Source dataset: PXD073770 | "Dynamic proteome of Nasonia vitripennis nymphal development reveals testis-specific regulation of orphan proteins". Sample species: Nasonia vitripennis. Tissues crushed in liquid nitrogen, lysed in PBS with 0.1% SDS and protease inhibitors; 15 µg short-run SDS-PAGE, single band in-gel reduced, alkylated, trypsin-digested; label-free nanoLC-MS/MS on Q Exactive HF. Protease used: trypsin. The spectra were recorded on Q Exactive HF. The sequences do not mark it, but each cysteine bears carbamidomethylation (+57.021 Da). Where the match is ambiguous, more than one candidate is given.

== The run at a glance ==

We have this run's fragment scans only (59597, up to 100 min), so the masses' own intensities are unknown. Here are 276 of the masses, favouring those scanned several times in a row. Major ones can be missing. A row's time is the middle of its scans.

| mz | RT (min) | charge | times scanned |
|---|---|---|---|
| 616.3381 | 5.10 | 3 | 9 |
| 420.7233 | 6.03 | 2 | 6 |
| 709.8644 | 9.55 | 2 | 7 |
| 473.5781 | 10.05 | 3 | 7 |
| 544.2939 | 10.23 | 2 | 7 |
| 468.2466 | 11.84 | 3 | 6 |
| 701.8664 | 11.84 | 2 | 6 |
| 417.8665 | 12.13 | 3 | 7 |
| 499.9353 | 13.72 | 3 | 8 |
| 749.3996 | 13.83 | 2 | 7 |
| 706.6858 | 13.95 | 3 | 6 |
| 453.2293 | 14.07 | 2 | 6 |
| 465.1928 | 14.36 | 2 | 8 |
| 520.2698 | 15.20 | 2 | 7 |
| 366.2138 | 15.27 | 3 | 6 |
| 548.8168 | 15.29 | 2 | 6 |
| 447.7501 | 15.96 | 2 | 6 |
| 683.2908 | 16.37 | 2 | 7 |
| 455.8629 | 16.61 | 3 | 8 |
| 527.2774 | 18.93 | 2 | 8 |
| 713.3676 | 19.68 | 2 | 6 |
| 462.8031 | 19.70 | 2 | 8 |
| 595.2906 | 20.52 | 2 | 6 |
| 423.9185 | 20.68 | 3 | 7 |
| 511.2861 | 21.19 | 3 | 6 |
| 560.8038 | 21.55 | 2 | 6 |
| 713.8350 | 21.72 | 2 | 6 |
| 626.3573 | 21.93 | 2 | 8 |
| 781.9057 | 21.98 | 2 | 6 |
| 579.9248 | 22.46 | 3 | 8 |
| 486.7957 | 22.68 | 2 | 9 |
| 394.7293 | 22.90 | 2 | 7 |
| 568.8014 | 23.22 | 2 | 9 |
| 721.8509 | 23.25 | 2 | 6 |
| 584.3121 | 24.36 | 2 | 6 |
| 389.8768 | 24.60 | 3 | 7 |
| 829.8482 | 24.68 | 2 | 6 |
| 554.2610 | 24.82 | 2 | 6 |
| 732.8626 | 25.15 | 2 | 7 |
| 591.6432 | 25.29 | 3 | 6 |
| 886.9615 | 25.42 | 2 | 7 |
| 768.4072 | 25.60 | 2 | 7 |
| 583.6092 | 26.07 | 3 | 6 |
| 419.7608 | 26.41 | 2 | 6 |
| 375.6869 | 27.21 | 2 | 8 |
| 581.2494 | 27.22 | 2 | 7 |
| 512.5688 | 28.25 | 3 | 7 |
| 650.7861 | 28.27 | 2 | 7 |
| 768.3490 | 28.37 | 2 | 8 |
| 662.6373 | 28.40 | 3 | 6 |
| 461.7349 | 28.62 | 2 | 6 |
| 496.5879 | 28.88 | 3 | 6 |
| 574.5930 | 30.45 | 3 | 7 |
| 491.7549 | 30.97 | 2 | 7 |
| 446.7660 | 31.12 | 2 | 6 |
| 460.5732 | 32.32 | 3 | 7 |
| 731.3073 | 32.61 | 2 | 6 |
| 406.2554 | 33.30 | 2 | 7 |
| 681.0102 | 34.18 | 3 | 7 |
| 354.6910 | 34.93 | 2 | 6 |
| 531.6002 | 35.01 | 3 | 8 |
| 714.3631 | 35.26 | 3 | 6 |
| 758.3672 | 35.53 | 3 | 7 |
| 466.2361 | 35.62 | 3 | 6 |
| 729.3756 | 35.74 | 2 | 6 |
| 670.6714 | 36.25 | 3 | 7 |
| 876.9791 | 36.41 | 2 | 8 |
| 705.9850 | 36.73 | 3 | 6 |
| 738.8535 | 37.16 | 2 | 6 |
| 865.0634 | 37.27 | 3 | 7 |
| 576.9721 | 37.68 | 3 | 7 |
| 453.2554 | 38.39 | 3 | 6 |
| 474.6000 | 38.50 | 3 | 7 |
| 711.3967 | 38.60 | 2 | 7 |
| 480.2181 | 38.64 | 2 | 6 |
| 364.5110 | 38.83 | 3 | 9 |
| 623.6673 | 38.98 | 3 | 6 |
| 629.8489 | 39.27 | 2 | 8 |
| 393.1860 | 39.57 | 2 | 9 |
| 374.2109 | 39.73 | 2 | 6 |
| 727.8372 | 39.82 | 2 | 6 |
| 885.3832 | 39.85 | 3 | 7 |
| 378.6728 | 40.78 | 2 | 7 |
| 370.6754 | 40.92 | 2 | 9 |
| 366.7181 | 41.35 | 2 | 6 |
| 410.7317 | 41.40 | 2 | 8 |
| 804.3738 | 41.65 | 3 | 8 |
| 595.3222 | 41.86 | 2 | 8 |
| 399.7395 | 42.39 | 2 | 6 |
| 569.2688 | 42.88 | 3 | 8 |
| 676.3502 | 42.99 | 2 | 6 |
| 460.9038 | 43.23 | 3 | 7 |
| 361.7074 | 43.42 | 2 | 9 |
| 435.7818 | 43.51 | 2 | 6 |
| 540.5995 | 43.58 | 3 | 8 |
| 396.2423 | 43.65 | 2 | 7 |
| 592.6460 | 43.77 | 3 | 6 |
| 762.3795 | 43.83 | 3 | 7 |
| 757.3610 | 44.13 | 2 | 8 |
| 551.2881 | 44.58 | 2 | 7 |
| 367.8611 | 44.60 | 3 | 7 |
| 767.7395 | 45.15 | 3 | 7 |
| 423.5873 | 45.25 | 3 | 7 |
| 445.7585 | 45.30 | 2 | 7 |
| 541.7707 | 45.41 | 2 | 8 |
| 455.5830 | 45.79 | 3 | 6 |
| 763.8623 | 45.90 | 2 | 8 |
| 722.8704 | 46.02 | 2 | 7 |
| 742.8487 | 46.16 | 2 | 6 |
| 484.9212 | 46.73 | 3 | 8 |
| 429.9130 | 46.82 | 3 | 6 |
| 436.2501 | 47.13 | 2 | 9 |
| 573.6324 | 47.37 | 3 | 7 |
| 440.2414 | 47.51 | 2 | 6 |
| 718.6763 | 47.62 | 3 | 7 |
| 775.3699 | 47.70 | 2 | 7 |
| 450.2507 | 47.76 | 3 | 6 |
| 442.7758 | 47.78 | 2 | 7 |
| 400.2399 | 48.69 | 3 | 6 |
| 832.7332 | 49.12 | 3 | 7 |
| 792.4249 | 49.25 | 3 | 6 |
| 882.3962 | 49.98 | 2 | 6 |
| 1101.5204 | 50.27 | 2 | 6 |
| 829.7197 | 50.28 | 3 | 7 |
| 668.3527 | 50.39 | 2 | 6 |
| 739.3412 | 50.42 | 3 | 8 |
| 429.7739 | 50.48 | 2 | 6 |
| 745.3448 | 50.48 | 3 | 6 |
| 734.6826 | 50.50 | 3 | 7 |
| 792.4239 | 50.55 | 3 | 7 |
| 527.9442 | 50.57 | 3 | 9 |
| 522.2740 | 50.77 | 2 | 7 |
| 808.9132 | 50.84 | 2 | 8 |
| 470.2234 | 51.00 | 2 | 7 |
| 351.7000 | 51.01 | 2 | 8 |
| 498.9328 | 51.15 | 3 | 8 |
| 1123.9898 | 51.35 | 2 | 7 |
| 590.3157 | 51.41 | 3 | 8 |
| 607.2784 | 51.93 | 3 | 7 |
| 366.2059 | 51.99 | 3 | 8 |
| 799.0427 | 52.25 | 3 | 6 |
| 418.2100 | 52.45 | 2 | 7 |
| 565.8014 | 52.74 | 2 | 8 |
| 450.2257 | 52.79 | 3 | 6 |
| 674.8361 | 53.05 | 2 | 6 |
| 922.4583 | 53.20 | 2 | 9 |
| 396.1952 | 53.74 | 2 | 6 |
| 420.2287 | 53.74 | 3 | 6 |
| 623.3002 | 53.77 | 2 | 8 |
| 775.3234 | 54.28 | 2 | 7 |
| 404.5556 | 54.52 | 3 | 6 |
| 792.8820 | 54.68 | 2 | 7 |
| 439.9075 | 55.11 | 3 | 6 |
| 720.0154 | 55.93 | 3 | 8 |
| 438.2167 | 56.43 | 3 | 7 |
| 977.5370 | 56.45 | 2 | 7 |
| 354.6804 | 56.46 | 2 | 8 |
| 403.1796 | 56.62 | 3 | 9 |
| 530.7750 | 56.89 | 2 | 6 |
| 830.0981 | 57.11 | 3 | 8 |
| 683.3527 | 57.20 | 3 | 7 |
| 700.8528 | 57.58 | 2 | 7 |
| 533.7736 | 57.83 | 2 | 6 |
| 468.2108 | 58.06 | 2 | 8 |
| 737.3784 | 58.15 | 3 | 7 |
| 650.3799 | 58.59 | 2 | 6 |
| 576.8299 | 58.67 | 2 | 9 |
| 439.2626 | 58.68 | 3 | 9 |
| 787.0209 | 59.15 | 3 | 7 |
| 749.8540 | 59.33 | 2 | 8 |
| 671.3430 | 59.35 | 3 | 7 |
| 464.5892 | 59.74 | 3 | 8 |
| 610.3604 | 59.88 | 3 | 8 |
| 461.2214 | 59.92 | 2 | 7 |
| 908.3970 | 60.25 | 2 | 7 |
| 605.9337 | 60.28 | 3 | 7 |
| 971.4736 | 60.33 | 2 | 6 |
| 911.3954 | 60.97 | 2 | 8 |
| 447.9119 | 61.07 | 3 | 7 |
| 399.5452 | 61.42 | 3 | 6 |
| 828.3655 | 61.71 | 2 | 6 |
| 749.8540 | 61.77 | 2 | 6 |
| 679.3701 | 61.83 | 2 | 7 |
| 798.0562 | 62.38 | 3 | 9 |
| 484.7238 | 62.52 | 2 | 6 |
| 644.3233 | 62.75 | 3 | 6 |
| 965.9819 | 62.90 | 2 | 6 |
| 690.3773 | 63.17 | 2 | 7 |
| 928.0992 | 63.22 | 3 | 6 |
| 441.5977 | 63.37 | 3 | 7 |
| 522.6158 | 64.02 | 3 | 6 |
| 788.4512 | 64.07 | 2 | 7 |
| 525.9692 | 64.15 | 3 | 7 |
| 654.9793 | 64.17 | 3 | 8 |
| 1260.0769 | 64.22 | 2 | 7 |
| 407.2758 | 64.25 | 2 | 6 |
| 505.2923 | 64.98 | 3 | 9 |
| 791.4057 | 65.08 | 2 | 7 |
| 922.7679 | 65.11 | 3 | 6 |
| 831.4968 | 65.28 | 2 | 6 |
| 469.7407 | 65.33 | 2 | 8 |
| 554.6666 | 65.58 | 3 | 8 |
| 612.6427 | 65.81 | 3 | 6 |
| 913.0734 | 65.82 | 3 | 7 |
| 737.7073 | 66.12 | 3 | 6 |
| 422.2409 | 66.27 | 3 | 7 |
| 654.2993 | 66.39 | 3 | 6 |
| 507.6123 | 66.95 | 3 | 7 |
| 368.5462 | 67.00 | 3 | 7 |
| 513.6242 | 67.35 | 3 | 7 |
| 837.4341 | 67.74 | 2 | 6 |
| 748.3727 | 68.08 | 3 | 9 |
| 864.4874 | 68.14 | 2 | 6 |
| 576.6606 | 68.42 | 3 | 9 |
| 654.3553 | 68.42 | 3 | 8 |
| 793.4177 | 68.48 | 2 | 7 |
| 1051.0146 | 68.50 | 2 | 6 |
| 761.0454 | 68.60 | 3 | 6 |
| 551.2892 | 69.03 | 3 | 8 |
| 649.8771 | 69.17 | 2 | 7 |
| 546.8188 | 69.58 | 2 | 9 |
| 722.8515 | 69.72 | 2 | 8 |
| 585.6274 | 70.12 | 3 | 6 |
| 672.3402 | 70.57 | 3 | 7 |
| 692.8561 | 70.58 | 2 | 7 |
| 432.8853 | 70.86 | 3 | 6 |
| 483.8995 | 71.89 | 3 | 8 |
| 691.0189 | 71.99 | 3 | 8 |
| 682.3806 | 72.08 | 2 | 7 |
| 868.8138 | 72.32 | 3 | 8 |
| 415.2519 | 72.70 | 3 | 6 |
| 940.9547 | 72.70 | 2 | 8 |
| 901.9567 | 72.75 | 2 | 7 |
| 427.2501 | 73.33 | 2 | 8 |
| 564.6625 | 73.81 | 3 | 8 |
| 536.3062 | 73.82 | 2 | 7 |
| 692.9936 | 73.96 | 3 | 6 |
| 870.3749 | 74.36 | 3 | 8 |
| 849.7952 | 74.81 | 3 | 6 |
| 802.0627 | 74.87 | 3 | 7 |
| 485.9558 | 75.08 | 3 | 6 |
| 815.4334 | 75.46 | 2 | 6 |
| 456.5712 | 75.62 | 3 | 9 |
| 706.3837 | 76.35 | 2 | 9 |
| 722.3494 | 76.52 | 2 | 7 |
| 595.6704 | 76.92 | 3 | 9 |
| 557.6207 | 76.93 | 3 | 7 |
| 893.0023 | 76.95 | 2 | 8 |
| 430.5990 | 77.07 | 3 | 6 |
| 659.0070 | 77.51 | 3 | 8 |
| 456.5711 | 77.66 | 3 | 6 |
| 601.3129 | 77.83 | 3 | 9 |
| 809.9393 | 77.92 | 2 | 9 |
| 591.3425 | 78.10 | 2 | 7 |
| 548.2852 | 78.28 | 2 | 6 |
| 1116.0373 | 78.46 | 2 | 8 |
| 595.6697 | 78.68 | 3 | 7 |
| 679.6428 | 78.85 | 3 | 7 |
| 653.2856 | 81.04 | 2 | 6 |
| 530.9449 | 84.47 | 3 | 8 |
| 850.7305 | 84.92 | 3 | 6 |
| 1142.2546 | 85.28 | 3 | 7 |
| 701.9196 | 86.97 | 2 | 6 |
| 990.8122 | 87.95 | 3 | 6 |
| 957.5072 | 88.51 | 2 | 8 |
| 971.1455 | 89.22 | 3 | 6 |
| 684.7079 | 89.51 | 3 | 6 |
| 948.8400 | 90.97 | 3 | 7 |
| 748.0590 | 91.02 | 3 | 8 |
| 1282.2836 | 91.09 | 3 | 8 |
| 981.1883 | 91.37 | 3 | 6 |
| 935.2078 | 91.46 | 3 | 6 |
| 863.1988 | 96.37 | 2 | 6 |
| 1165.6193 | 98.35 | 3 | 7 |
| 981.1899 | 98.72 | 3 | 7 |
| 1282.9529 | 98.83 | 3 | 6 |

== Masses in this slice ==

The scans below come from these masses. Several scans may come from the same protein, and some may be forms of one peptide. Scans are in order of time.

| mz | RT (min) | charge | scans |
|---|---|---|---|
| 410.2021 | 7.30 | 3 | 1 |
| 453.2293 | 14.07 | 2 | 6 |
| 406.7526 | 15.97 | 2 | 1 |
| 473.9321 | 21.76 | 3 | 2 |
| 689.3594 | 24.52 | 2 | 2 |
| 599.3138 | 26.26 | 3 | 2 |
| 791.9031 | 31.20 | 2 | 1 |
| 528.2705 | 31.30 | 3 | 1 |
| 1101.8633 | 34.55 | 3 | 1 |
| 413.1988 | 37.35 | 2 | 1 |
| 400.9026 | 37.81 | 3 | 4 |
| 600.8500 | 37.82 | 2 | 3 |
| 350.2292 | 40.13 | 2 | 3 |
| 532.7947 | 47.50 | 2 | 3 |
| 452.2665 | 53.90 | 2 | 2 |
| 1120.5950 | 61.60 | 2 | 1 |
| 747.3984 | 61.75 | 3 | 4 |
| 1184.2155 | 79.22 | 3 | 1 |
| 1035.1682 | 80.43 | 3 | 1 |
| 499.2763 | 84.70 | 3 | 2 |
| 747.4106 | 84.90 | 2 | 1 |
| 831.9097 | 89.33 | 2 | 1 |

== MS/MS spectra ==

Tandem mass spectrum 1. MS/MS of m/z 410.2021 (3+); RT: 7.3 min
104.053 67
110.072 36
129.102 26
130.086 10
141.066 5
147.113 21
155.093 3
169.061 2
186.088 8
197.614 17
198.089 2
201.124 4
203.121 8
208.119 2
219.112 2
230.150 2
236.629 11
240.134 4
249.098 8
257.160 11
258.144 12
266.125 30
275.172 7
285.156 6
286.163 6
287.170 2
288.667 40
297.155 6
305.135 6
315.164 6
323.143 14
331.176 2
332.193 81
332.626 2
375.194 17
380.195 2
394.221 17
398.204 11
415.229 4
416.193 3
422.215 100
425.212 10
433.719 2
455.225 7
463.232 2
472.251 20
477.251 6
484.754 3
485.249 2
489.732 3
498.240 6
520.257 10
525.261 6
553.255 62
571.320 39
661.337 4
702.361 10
Leading candidate: YQGIM[Oxidation]VGMGQK with an M+1 precursor
P(correct): 0.99
Protein: a variant or close relative of Actin (100116604, K7J5G7)
Assigned peaks: y3 (332.193); immonium M (104.053); y1-18 (129.102); y1 (147.113); y2-17 (258.144); y2-18 (257.160); y5 (520.257); y1-17 (130.086); y7-64 (702.361); y2 (275.172); y3-17 (315.164); y4 (463.232)

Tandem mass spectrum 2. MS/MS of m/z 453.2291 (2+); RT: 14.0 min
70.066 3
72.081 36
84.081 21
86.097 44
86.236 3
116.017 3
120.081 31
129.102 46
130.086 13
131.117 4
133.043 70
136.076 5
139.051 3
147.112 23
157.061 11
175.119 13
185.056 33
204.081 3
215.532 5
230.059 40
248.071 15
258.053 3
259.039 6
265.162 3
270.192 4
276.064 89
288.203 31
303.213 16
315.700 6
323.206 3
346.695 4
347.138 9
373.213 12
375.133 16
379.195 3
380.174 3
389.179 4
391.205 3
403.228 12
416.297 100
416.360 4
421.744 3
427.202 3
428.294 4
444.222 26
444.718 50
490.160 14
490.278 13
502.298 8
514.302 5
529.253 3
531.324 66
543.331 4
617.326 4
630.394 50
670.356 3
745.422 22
Leading candidate: CDVDIRK
P(correct): 0.99
Protein: Actin (100116604, K7J5G7)
Assigned peaks: y3 (416.297); b2 (276.064); a1 (133.043); y4 (531.324); p-17(2+) (444.718); y5 (630.394); y1-18 (129.102); immonium L/I (86.097); immonium V (72.081); p-18(2+) (444.222); y1 (147.112); y6 (745.422); immonium K-17 (84.081); b3 (375.133); y2 (303.213); a2 (248.071); b4 (490.160); y1-17 (130.086); y6(2+) (373.213); a3 (347.138); y5(2+) (315.700); y4-17 (514.302); internal IR (270.192); b6(2+) (380.174); b2-18 (258.053)

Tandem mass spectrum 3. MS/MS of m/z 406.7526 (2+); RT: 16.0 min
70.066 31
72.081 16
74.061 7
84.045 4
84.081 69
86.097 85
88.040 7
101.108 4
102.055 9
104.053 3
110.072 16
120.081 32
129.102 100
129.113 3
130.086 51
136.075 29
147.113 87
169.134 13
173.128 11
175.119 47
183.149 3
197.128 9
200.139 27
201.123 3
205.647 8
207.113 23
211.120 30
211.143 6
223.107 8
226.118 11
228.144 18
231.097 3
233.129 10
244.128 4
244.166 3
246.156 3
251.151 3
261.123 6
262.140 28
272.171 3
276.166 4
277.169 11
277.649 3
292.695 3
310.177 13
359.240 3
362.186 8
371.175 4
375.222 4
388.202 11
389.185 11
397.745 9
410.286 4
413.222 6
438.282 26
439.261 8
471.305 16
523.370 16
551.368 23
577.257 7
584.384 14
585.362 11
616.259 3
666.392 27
Leading candidate: ARPLLDK
P(correct): 0.95
Protein: Mucin-5AC (A0A7M7G106)
Assigned peaks: y1-18 (129.102); y1 (147.113); immonium L/I (86.097); immonium K-17 (84.081); y1-17 (130.086); immonium P (70.066); b2-17 (211.120); y2 (262.140); b6 (666.392); b4 (438.282); b5 (551.368); b2 (228.144); a5 (523.370); y5 (585.362); p-18(2+) (397.745); immonium D (88.040); internal PL (211.143); y3 (375.222); a4 (410.286); immonium K (101.108); y2-18 (244.128); immonium R (129.113); internal PL-28 (183.149)

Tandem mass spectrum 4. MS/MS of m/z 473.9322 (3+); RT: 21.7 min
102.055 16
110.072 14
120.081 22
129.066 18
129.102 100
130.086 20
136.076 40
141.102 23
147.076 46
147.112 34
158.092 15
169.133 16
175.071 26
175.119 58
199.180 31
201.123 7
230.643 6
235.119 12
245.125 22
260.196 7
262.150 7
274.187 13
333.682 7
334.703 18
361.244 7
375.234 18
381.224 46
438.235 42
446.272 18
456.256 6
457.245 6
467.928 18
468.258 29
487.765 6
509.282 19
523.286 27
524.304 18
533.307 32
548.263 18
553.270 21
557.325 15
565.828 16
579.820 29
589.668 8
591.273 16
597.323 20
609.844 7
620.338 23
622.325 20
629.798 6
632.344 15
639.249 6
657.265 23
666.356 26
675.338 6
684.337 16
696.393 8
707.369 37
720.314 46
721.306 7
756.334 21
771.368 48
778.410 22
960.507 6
Leading candidate: FRRPGVSSSAISR
P(correct): 0.99
Protein: Mucin-5AC (A0A7M7G106)
Assigned peaks: y1 (175.119); y7 (707.369); y5 (533.307); p-17(3+) (468.258); b11(2+) (579.820); b10(2+) (523.286); y6 (620.338); y2-17 (245.125); immonium F (120.081); b5-17 (597.323); p-18(3+) (467.928); y3 (375.234); y4 (446.272); y1-17 (158.092); b4 (557.325); b6-17 (696.393); y2 (262.150); y10 (960.507); b3(2+) (230.643); b9(2+) (487.765)

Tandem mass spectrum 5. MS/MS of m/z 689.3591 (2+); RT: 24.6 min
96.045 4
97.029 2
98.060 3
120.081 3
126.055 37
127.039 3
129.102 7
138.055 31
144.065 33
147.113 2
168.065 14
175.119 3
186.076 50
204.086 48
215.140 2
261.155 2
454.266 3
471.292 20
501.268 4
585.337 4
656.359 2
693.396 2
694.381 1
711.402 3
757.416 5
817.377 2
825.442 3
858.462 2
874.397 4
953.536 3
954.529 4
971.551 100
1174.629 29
Leading candidate: LTTANPLNK with O-linked sugar of composition HexNAc2 (+406.159 Da) (unlocalised)
P(correct): 0.90
Protein: Mucin-5AC (A0A7M7G106)
Assigned peaks: Y0 (971.551); HexNAc-H2O (186.076); HexNAc (204.086); HexNAc fragment (144.065); HexNAc fragment (138.055); Y1 (1174.629); y4 (471.292); HexNAc-2H2O (168.065); y1-18 (129.102); y7 (757.416); b5 (501.268); y5 (585.337); b7 (711.402); y4-17 (454.266); b8 (825.442); y1 (147.113); y2 (261.155); b2 (215.140); b7-18 (693.396); y8 (858.462); b7-17 (694.381)

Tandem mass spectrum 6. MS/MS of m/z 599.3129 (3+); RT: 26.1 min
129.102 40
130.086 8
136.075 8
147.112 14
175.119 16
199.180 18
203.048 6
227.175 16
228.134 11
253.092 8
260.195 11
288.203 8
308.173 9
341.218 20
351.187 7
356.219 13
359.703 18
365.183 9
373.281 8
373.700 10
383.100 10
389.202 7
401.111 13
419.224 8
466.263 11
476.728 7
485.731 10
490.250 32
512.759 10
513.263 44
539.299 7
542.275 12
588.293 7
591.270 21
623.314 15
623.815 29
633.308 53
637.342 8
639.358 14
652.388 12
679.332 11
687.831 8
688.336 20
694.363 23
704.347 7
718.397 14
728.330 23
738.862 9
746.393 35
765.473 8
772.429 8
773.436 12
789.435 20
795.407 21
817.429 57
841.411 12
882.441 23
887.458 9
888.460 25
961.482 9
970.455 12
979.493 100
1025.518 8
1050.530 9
Leading candidate: GRFGTNIAPSTGGGGYKR
P(correct): 0.90
Protein: Mucin-5AC (A0A7M7G106)
Assigned peaks: y10 (979.493); b8 (817.429); b6 (633.308); b7 (746.393); y10(2+) (490.250); y7 (694.363); y9 (882.441); y8 (795.407); a8 (789.435); y1 (175.119); a7 (718.397); b7(2+) (373.700); y10-18 (961.482); y11 (1050.530); b7-17(2+) (365.183); y6 (637.342); immonium Y (136.075); y8-18(2+) (389.202)
Probably mixed in: LLELHGDGGSAK, 2+, precursor 598.82. Ions: y1 (147.112); b2 (227.175); b3 (356.219); y5 (419.224); y7 (591.270); y8 (728.330); y9 (841.411); y10 (970.455)

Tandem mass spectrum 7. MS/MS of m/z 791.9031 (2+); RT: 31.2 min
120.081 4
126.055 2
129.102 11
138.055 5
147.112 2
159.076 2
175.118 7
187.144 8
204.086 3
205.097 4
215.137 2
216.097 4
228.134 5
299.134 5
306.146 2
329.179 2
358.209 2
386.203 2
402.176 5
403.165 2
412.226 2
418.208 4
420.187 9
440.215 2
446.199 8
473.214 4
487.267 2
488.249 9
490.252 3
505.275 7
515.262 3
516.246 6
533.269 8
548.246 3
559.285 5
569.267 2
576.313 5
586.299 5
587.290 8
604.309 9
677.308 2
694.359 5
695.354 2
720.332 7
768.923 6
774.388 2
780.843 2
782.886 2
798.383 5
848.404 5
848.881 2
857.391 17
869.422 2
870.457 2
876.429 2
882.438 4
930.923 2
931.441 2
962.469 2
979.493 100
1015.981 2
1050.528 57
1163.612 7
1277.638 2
Compared with scan 6, this peptide measures about 213.13 Da lighter. Recurring here: scan 6's y1, y7, y9, y10, y10(2+) and y11. Moved by the same mass: that scan's b6 to 420.187 (b4 here), b7 to 533.269 (b5 here), b8 to 604.309 (b6 here).
Leading candidate: FGTNIAPSTGGGGYKR
P(correct): 0.99
Protein: Mucin-5AC (A0A7M7G106)
Assigned peaks: y10 (979.493); y11 (1050.528); b6 (604.309); b4 (420.187); b5 (533.269); b6-17 (587.290); a5 (505.275); y12 (1163.612); y1 (175.118); b5-17 (516.246); y7 (694.359); b6-18 (586.299); a6 (576.313); b4-18 (402.176); internal NI (228.134); immonium F (120.081); b2 (205.097); y9 (882.438); internal TN (216.097); y10(2+) (490.252); b5-18 (515.262); p-18(2+) (782.886); y10-17 (962.469); internal GT (159.076); b3 (306.146); b4-17 (403.165); internal TNI (329.179); y13 (1277.638); internal GTNI (386.203)

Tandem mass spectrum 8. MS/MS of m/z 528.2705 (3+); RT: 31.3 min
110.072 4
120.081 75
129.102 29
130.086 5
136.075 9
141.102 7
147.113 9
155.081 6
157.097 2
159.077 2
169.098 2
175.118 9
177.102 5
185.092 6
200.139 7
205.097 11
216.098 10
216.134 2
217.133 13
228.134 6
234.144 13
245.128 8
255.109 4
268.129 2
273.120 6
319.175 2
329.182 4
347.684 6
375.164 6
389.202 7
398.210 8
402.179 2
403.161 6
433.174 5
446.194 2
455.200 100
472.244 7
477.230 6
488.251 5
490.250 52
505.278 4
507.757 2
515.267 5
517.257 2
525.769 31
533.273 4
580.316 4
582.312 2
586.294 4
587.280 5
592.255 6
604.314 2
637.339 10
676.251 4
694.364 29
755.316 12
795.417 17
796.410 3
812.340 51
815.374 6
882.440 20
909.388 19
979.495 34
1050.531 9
The same neutral mass as scan 7, in a different charge state and at about the same time. Recurring here: that scan's b5, b6, y1, y7, y9, y10, y10(2+) and y11.
Leading candidate: FGTNIAPSTGGGGYKR
P(correct): 0.99
Protein: Mucin-5AC (A0A7M7G106)
Assigned peaks: immonium F (120.081); y10(2+) (490.250); y10 (979.495); y11(2+) (525.769); y7 (694.364); y9 (882.440); y8 (795.417); b2 (205.097); internal TN (216.098); y6 (637.339); y11 (1050.531); immonium Y (136.075); y1 (175.118); y8(2+) (398.210); internal NI-28 (200.139); internal AP-28 (141.102); y8-18(2+) (389.202); internal PS (185.092); y7(2+) (347.684); b4-17 (403.161); internal GTN (273.120); internal NI (228.134); a2 (177.102); b6-17 (587.280); b5-18 (515.267); y5 (580.316); internal GTN-18 (255.109); a5 (505.278); b6-18 (586.294); internal TNI (329.182); b5 (533.273); y12(2+) (582.312); internal AP (169.098); internal GT (159.077); internal PS-28 (157.097); y6(2+) (319.175); b6 (604.314); y11-17(2+) (517.257); b4-18 (402.179)
Probably mixed in: FPGYDNESK, 2+, precursor 528.73. Ions: y1 (147.113); y2 (234.144); b2 (245.128); y4 (477.230); y5 (592.255); y6 (755.316); y7 (812.340); y8 (909.388)

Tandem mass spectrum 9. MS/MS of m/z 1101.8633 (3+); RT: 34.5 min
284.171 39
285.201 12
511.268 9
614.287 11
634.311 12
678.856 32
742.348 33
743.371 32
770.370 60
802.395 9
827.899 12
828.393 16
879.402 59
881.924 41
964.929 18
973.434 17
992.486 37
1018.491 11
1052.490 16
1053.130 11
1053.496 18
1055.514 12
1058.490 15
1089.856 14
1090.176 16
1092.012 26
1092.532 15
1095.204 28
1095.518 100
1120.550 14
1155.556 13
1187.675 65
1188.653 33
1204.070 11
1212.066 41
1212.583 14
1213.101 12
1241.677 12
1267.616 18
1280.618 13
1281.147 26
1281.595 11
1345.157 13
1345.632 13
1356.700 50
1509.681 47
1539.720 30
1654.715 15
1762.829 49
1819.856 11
Leading candidate: KRPIGGQYQNVDQYDGSQFQLHQNSEHK with an M+2 precursor
P(correct): 0.90
Protein: Mucin-5AC (A0A7M7G106)
Assigned peaks: p-17(3+) (1095.518); y13(2+) (770.370); y7 (879.402); b12 (1356.700); b15 (1762.829); b26(2+) (1509.681); b15(2+) (881.924); b21(2+) (1212.066); y2 (284.171); y8 (992.486); y6 (742.348); b12(2+) (678.856); y13 (1539.720); p-18(3+) (1095.204); y16-17(2+) (964.929); y10 (1267.616); y16(2+) (973.434); y27(3+) (1058.490); y9 (1120.550); b22(2+) (1280.618); b20(2+) (1155.556); y10(2+) (634.311); b11 (1241.677); b2 (285.201); y5 (614.287); b16 (1819.856)

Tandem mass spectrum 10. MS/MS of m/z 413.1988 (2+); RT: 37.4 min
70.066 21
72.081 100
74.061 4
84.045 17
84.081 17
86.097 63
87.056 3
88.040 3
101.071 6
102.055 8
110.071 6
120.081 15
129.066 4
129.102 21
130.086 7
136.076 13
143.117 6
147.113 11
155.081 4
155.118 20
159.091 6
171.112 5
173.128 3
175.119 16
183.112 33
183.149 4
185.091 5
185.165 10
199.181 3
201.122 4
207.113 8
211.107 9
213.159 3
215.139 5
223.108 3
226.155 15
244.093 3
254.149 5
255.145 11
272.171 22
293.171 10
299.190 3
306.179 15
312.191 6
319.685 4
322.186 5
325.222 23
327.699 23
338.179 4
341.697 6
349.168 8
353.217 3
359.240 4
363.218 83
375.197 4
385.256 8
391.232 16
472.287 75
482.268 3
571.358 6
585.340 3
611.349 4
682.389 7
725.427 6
Leading candidate: GAPYDFR
P(correct): 0.85
Protein: Group XV phospholipase A2 (100123760, A0A7M7G7W5)
Assigned peaks: immonium P (70.066); y1 (175.119); immonium F (120.081); immonium Y (136.076); y5(2+) (349.168); a2 (101.071); y2 (322.186); b2 (129.066); immonium D (88.040)

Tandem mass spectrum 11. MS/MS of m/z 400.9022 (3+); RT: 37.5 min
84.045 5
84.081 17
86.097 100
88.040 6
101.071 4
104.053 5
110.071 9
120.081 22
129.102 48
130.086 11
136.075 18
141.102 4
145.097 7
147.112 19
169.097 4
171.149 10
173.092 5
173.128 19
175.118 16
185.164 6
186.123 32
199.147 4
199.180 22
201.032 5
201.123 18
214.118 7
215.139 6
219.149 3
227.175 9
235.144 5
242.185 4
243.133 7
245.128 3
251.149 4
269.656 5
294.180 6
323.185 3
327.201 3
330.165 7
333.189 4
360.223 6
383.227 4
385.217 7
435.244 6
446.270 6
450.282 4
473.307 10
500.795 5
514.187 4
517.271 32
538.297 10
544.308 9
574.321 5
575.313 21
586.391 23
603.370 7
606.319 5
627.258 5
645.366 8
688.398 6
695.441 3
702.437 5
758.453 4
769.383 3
Leading candidate: LSIEIKPSTGR
P(correct): 0.99
Protein: Mucin-5AC (A0A7M7G106)
Assigned peaks: immonium L/I (86.097); y5 (517.271); a2 (173.128); b2 (201.123); immonium K-17 (84.081); y1 (175.118); y10(2+) (544.308); y6 (645.366); internal SIE (330.165); y8-18(2+) (435.244); immonium E-18 (84.045); y9(2+) (500.795); y7 (758.453); y3 (333.189); y6(2+) (323.185)
Probably mixed in: NVILGGVK, 2+, precursor 400.26. Ions: y1 (147.112); b2 (214.118); b3 (327.201); y4 (360.223); y5 (473.307); y6 (586.391)

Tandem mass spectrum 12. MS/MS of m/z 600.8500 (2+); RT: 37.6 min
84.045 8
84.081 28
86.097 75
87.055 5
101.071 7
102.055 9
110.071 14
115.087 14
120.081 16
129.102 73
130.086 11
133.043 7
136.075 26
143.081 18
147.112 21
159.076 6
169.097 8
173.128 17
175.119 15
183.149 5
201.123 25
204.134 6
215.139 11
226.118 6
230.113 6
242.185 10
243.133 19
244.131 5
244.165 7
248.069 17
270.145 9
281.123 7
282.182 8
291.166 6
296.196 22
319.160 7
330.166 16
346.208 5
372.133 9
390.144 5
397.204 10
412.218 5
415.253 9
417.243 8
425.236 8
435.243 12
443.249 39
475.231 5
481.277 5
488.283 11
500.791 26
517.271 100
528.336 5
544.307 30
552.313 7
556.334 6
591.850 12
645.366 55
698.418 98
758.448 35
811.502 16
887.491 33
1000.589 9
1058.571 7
The same neutral mass as scan 11, in a different charge state and at about the same time. The peaks in common include scan 11's b2, y1, y5, y6, y7, y9(2+) and y10(2+).
Leading candidate: LSIEIKPSTGR
P(correct): 0.99
Protein: Mucin-5AC (A0A7M7G106)
Assigned peaks: y5 (517.271); immonium L/I (86.097); y6 (645.366); b4 (443.249); y7 (758.448); y8 (887.491); y10(2+) (544.307); immonium K-17 (84.081); y9(2+) (500.791); b2 (201.123); b3-18 (296.196); internal IE (243.133); a2 (173.128); internal SIE (330.166); y1 (175.119); y8-18(2+) (435.243); internal IE-28 (215.139); internal IK (242.185); a4 (415.253); immonium E (102.055); b4-18 (425.236); immonium E-18 (84.045); b5 (556.334); internal TG (159.076); a5 (528.336)

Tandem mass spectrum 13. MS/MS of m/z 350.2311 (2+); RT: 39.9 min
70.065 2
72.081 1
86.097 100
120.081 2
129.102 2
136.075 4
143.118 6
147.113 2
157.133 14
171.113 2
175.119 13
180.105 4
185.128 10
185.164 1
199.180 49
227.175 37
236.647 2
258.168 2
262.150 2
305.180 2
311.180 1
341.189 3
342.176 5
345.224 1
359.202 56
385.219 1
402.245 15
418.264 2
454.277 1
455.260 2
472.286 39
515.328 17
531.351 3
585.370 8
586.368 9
Leading candidate: LAIGGIR
P(correct): 0.90
Protein: Mucin-5AC (A0A7M7G106)
Assigned peaks: immonium L/I (86.097); y5 (515.328); y4 (402.245); a2 (157.133); y1 (175.119); b2 (185.128); y6 (586.368); internal IG-28 (143.118); internal IG (171.113); y5(2+) (258.168); y3 (345.224); y4-17 (385.219)

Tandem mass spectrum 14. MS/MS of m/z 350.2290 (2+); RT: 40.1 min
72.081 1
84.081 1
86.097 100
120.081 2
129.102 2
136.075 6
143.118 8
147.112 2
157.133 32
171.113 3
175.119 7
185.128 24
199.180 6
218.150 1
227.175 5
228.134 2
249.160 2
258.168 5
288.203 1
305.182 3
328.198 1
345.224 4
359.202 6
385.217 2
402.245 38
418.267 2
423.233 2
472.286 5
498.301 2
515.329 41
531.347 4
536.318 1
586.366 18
The same precursor as scan 13 and at about the same time. Recurring here: that scan's b2, y1, y3, y4, y5, y5(2+) and y6.
Leading candidate: LAIGGIR
P(correct): 0.99
Protein: Mucin-5AC (A0A7M7G106)
Assigned peaks: immonium L/I (86.097); y5 (515.329); y4 (402.245); a2 (157.133); b2 (185.128); y6 (586.366); internal IG-28 (143.118); y1 (175.119); y5(2+) (258.168); y3 (345.224); internal IG (171.113); y4-17 (385.217); y5-17 (498.301); internal IGG (228.134); y2 (288.203); y3-17 (328.198)

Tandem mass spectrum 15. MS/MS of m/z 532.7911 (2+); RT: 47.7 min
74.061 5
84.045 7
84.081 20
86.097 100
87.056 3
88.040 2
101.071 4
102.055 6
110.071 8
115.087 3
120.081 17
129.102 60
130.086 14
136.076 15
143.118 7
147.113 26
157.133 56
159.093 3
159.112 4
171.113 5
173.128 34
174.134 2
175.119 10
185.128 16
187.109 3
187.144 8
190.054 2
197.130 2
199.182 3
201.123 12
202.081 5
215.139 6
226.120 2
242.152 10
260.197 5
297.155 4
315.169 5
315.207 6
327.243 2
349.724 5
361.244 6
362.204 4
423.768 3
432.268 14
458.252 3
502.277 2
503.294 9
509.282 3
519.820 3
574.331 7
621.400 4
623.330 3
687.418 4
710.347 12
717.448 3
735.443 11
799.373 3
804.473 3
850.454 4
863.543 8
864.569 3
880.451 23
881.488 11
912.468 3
Leading candidate: AIGLSNFNTK
P(correct): 0.99
Protein: NADP-dependent oxidoreductase domain-containing protein (100116672, A0A7M7G327)
Assigned peaks: immonium L/I (86.097); y1-18 (129.102); a2 (157.133); internal LS-28 (173.128); y1 (147.113); y8 (880.451); immonium K-17 (84.081); immonium F (120.081); b2 (185.128); y1-17 (130.086); internal LS (201.123); y6 (710.347); b3 (242.152); internal IG-28 (143.118); internal SN (202.081); immonium T (74.061); internal IG (171.113); y3 (362.204); immonium N (87.056); internal LS-28 isotope (174.134)

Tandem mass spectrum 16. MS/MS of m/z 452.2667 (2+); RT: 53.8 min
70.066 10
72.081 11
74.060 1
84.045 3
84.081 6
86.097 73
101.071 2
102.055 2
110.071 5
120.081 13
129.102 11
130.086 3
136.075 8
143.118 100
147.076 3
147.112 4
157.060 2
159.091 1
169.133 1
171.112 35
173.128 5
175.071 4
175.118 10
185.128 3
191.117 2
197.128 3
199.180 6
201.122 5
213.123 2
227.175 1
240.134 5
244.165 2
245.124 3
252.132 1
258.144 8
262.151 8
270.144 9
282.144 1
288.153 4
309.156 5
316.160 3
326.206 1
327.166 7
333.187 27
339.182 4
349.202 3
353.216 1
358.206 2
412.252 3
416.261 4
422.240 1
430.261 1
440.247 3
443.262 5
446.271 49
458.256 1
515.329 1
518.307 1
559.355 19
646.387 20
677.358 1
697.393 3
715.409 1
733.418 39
Leading candidate: GLSSLLASR
P(correct): 0.99
Protein: Mucin-5AC (A0A7M7G106)
Assigned peaks: a2 (143.118); immonium L/I (86.097); y4 (446.271); y7 (733.418); b2 (171.112); y3 (333.187); y6 (646.387); y5 (559.355); y1 (175.118); internal LSS-18 (270.144); b3 (258.144); y2 (262.151); b4-18 (327.166); internal LL-28 (199.180); internal LS-28 (173.128); p-18(2+) (443.262); b3-18 (240.134); internal LS (201.122); internal SS (175.071); internal LSS (288.153); y2-17 (245.124); b5-18 (440.247); y3-17 (316.160); internal LA (185.128); internal SS-28 (147.076); y7-18(2+) (358.206); internal SS-18 (157.060); y7-18 (715.409); a5 (430.261); b5 (458.256); internal LL (227.175)

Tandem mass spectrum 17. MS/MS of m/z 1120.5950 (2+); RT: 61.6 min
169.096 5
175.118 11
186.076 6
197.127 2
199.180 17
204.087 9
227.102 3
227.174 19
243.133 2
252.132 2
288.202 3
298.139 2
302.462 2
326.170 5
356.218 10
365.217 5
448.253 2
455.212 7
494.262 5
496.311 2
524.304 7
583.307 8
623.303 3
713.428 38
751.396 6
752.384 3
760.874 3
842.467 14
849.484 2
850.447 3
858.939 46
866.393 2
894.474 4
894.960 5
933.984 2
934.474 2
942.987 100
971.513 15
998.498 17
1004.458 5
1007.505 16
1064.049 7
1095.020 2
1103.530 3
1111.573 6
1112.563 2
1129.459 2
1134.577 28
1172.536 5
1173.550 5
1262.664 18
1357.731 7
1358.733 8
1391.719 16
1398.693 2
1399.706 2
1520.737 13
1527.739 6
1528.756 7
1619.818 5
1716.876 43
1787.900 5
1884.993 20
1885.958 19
Leading candidate: ILEPAPVEEKYEEPQSLIR
P(correct): 0.99
Protein: Mucin-5AC (A0A7M7G106)
Assigned peaks: y16(2+) (942.987); y14(2+) (858.939); y14 (1716.876); y6 (713.428); y9 (1134.577); y16 (1884.993); b2 (227.174); y10 (1262.664); y17-18(2+) (998.498); a2 (199.180); y17(2+) (1007.505); y11 (1391.719); y8 (971.513); y7 (842.467); y12 (1520.737); y1 (175.118); b3 (356.218); internal PVEEK (583.307); internal PVEE (455.212); y18(2+) (1064.049); b5 (524.304); b13 (1527.739); p-18(2+) (1111.573); y15 (1787.900); internal PAPV (365.217); y13 (1619.818); internal PAPVE (494.262); internal PVE (326.170); internal PA (169.096); y15(2+) (894.474); internal PAPVEE (623.303); y2 (288.202); y12(2+) (760.874); internal EP (227.102); y16-18(2+) (933.984); b12 isotope (1399.706); y16-17(2+) (934.474); internal LE (243.133); a5 (496.311); internal EPA (298.139); b12 (1398.693); internal PV (197.127); b8 (849.484)

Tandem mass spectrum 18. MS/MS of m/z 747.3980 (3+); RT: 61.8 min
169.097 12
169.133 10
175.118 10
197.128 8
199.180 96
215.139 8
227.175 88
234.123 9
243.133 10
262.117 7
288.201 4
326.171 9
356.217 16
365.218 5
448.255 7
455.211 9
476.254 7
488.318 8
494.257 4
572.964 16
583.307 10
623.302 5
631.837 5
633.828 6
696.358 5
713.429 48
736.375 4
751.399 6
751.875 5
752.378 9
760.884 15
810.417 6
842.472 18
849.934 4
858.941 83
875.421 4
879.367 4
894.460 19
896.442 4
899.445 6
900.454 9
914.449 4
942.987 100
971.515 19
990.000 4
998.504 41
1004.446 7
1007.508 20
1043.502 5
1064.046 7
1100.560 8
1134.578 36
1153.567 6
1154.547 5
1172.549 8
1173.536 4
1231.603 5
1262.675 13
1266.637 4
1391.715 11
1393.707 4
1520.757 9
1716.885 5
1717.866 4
Same neutral mass as scan 17, at another charge and at about the same time. Shared peaks include scan 17's y12, y12(2+), y14, y14(2+), y15(2+), y16(2+), y17(2+) and y18(2+).
Leading candidate: ILEPAPVEEKYEEPQSLIR
P(correct): 0.99
Protein: Mucin-5AC (A0A7M7G106)
Assigned peaks: y16(2+) (942.987); a2 (199.180); b2 (227.175); y14(2+) (858.941); y6 (713.429); y17-18(2+) (998.504); y9 (1134.578); y17(2+) (1007.508); y8 (971.515); y15(2+) (894.460); y7 (842.472); b3 (356.217); y12(2+) (760.884); y10 (1262.675); internal PA (169.097); y11 (1391.715); internal PV-28 (169.133); y1 (175.118); internal LE (243.133); internal PVEEK (583.307); internal PVEE (455.211); y12-18(2+) isotope (752.378); y12 (1520.757); internal PVE (326.171); y4 (488.318); internal PV (197.128); internal LE-28 (215.139); y18(2+) (1064.046); y13(2+) (810.417); y12-18(2+) (751.875); y14 (1716.885); y10(2+) (631.837); y11(2+) (696.358); internal PAPVEE (623.302); internal PAPV (365.218); y14-18(2+) (849.934); internal PAPVE (494.257); y2 (288.201)

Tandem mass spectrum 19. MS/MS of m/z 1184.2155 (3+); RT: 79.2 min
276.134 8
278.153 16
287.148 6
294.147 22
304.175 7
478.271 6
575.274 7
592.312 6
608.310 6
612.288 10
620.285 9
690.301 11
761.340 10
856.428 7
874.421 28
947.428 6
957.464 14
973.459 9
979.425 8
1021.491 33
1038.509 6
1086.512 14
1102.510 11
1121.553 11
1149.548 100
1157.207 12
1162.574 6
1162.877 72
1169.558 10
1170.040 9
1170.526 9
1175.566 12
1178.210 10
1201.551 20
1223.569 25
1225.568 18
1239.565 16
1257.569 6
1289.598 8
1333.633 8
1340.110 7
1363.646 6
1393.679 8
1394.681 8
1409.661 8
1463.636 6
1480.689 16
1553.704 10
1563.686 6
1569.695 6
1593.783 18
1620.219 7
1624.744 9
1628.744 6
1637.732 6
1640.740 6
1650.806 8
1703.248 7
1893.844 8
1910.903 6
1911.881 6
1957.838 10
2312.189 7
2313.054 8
Leading candidate: FRCPEALFQPSFLGM[Oxidation]EACGIHETTYNSIMK
P(correct): 0.95
Protein: Actin (100116604, K7J5G7)
Assigned peaks: b9 (1149.548); p-64(3+) (1162.877); b8 (1021.491); b7 (874.421); y10 (1223.569); y21(2+) (1201.551); b13 (1593.783); y2 (278.153); b12 (1480.689); y8 (957.464); y9 (1086.512); b5 (690.301); a9 (1121.553); y10(2+) (612.288); p-18(3+) (1178.210); y17 (1957.838); y13 (1553.704); b6 (761.340); y14 (1624.744); internal FQ (276.134); y12 isotope (1394.681); b11 (1333.633); y17-64 (1893.844); b14 (1650.806); y12 (1393.679); y17(2+) (979.425); b2 (304.175); y7 (856.428); b9(2+) (575.274); y17-64(2+) (947.428); y4 (478.271); y5 (592.312); b2-17 (287.148)

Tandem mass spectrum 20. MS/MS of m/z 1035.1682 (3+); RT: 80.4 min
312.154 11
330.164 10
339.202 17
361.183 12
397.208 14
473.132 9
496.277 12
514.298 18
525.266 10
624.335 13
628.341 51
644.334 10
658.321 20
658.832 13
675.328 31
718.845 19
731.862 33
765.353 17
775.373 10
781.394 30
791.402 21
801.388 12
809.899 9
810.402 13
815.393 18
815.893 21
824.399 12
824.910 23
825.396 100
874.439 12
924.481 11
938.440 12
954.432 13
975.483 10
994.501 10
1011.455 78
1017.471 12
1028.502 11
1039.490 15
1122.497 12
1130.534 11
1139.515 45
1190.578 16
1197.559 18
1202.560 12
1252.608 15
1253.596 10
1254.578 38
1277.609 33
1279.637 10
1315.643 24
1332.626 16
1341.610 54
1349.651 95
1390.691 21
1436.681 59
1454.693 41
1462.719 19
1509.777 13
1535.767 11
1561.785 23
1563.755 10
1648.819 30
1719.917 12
Leading candidate: CDVDIRKDLYANSVLSGGTTM[Oxidation]YPGIADR
P(correct): 0.85
Protein: a variant or close relative of Actin (100116604, K7J5G7)
Assigned peaks: b14(2+) (825.396); b11 (1349.651); y14-18 (1436.681); y13 (1341.610); y6 (628.341); y14 (1454.693); y12 (1254.578); y13-64 (1277.609); b11(2+) (675.328); y14-64 (1390.691); y7 (791.402); y14-18(2+) (718.845); y11 (1197.559); internal PGIA (339.202); y12-64 (1190.578); b11-17 (1332.626); y9 (1039.490); y3 (361.183); y8 (938.440); y8-64 (874.439); y9-64 (975.483)

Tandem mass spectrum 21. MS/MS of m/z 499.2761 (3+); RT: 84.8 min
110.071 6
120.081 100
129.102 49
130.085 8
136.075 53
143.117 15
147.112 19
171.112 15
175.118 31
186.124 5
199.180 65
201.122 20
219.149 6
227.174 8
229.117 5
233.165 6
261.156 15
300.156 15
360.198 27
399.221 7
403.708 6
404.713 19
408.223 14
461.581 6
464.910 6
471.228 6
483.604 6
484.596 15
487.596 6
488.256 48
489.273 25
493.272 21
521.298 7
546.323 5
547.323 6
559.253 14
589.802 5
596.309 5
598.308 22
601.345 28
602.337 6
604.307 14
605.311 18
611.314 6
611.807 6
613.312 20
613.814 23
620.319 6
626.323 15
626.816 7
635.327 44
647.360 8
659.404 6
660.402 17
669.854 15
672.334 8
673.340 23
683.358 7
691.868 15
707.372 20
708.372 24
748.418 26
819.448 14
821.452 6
Leading candidate: VALDLYAFLQQGR with an M+2 precursor
P(correct): 0.99
Protein: Mucin-5AC (A0A7M7G106)
Assigned peaks: immonium F (120.081); immonium Y (136.075); y4 (488.256); y1 (175.118); y5 (601.345); y3 (360.198); y6 (748.418); b2 (171.112); a2 (143.117); internal ALD (300.156); y7 (819.448); b4 (399.221); y4-17 (471.228)

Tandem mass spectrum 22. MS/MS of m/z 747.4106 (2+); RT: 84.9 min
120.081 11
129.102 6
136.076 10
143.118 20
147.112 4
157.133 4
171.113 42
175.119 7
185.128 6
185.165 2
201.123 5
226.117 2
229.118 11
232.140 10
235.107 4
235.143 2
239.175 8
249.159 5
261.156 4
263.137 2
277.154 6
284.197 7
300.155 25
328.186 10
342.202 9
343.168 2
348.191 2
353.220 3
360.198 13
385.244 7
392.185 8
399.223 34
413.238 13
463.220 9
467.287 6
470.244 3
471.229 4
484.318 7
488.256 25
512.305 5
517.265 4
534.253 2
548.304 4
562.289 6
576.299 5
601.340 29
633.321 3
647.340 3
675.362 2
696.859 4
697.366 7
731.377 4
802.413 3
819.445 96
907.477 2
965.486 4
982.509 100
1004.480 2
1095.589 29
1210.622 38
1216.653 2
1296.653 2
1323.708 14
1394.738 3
Leading candidate: VALDLYAFLQQGR
P(correct): 0.99
Protein: Mucin-5AC (A0A7M7G106)
Assigned peaks: y8 (982.509); y7 (819.445); b2 (171.113); y10 (1210.622); b4 (399.223); y9 (1095.589); y5 (601.340); internal ALD (300.155); y4 (488.256); a2 (143.118); y11 (1323.708); internal ALDL (413.238); y3 (360.198); immonium F (120.081); internal LD (229.118); y2 (232.140); immonium Y (136.076); internal LDL (342.202); internal DLYA (463.220); b3 (284.197); y1 (175.119); internal AL (185.128); internal LY (277.154); internal LY-28 (249.159); internal LD-28 (201.123); b5 (512.305); y4-17 (471.229); internal AL-28 (157.133); y6-17 (731.377); internal YA (235.107); y8-17 (965.486); y9(2+) (548.304); y4-18 (470.244); y7-17 (802.413); y12 (1394.738); internal LYA (348.191); b6 (675.362); y3-17 (343.168)

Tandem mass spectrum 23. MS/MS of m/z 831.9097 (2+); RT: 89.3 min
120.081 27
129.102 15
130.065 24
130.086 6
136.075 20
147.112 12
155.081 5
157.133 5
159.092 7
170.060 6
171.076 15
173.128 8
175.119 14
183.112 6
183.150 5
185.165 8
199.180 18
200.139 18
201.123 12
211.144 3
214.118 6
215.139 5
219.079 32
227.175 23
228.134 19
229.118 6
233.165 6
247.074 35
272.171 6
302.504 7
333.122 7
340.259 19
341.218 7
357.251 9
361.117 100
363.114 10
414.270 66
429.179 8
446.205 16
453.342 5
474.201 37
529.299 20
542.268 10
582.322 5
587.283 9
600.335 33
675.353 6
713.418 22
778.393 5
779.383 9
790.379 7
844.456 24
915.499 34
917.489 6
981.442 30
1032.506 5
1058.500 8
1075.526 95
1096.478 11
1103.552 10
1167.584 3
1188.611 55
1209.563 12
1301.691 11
Leading candidate: DMNLLCAMIADGPLK with an M+1 precursor
P(correct): 0.90
Protein: AMP deaminase (A0A7M7QWM6)
Assigned peaks: b3 (361.117); y10 (1075.526); y4 (414.270); y11 (1188.611); b4 (474.201); b2 (247.074); y9 (915.499); y6 (600.335); a2 (219.079); y8 (844.456); y7 (713.418); y5 (529.299); internal NL (228.134); internal NL-28 (200.139); a4 (446.205); y1-18 (129.102); y1 (147.112); y12 (1301.691); internal CAM (363.114); y3 (357.251); b5 (587.283); y10-17 (1058.500); a3 (333.122); internal NLL (341.218); y1-17 (130.086); internal PL-28 (183.150); y6-18 (582.322); internal GP (155.081); internal PL (211.144)
Probably mixed in: LLLILDPFDCSSLR, 2+, precursor 831.45. Ions: y1 (175.119); b2 (227.175); b3 (340.259); b4 (453.342); y8 (981.442); y9 (1096.478); y10 (1209.563)

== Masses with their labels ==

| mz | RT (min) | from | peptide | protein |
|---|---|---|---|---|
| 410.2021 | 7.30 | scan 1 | YQGIM[Oxidation]VGMGQK with an M+1 precursor | a variant or close relative of Actin (K7J5G7) |
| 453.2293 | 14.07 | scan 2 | CDVDIRK | Actin (K7J5G7) |
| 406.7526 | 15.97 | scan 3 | ARPLLDK | Mucin-5AC (A0A7M7G106) |
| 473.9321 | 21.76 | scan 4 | FRRPGVSSSAISR | Mucin-5AC (A0A7M7G106) |
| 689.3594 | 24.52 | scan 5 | LTTANPLNK and O-linked sugar of composition HexNAc2 (+406.159 Da), position not fixed by the fragments | Mucin-5AC (A0A7M7G106) |
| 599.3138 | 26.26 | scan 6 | GRFGTNIAPSTGGGGYKR | Mucin-5AC (A0A7M7G106) |
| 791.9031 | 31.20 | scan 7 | FGTNIAPSTGGGGYKR | Mucin-5AC (A0A7M7G106) |
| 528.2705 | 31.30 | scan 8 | FGTNIAPSTGGGGYKR | Mucin-5AC (A0A7M7G106) |
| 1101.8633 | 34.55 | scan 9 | KRPIGGQYQNVDQYDGSQFQLHQNSEHK with an M+2 precursor | Mucin-5AC (A0A7M7G106) |
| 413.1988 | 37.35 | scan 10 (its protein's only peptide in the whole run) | GAPYDFR | Group XV phospholipase A2 (A0A7M7G7W5) (rests on one peptide) |
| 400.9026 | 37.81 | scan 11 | LSIEIKPSTGR | Mucin-5AC (A0A7M7G106) |
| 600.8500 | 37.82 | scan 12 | LSIEIKPSTGR | Mucin-5AC (A0A7M7G106) |
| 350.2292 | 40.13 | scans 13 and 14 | LAIGGIR | Mucin-5AC (A0A7M7G106) |
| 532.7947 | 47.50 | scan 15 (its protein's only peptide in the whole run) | AIGLSNFNTK | NADP-dependent oxidoreductase domain-containing protein (A0A7M7G327) (rests on one peptide) |
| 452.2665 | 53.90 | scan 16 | GLSSLLASR | Mucin-5AC (A0A7M7G106) |
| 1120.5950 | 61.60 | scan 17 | ILEPAPVEEKYEEPQSLIR | Mucin-5AC (A0A7M7G106) |
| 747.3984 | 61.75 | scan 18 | ILEPAPVEEKYEEPQSLIR | Mucin-5AC (A0A7M7G106) |
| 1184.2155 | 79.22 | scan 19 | FRCPEALFQPSFLGM[Oxidation]EACGIHETTYNSIMK | Actin (K7J5G7) |
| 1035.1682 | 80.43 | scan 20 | CDVDIRKDLYANSVLSGGTTM[Oxidation]YPGIADR | a variant or close relative of Actin (K7J5G7) |
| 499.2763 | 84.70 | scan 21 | VALDLYAFLQQGR with an M+2 precursor | Mucin-5AC (A0A7M7G106) |
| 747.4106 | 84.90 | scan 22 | VALDLYAFLQQGR | Mucin-5AC (A0A7M7G106) |
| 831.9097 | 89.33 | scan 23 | DMNLLCAMIADGPLK with an M+1 precursor | AMP deaminase (A0A7M7QWM6) |

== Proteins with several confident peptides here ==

- Scans 1, 2, 19 and 20: 4 peptides of Actin (100116604, K7J5G7) or of its close relatives.
- Scans 3, 4, 5, 6, 7, 8, 9, 11, 12, 13, 14, 16, 17, 18, 21 and 22: 11 peptides of Mucin-5AC (A0A7M7G106). These scans cover residues 407-453, 499-511, 600-612, 644-668, 691-701, 807-813, 880-888 and 978-986 of its 1006 residues.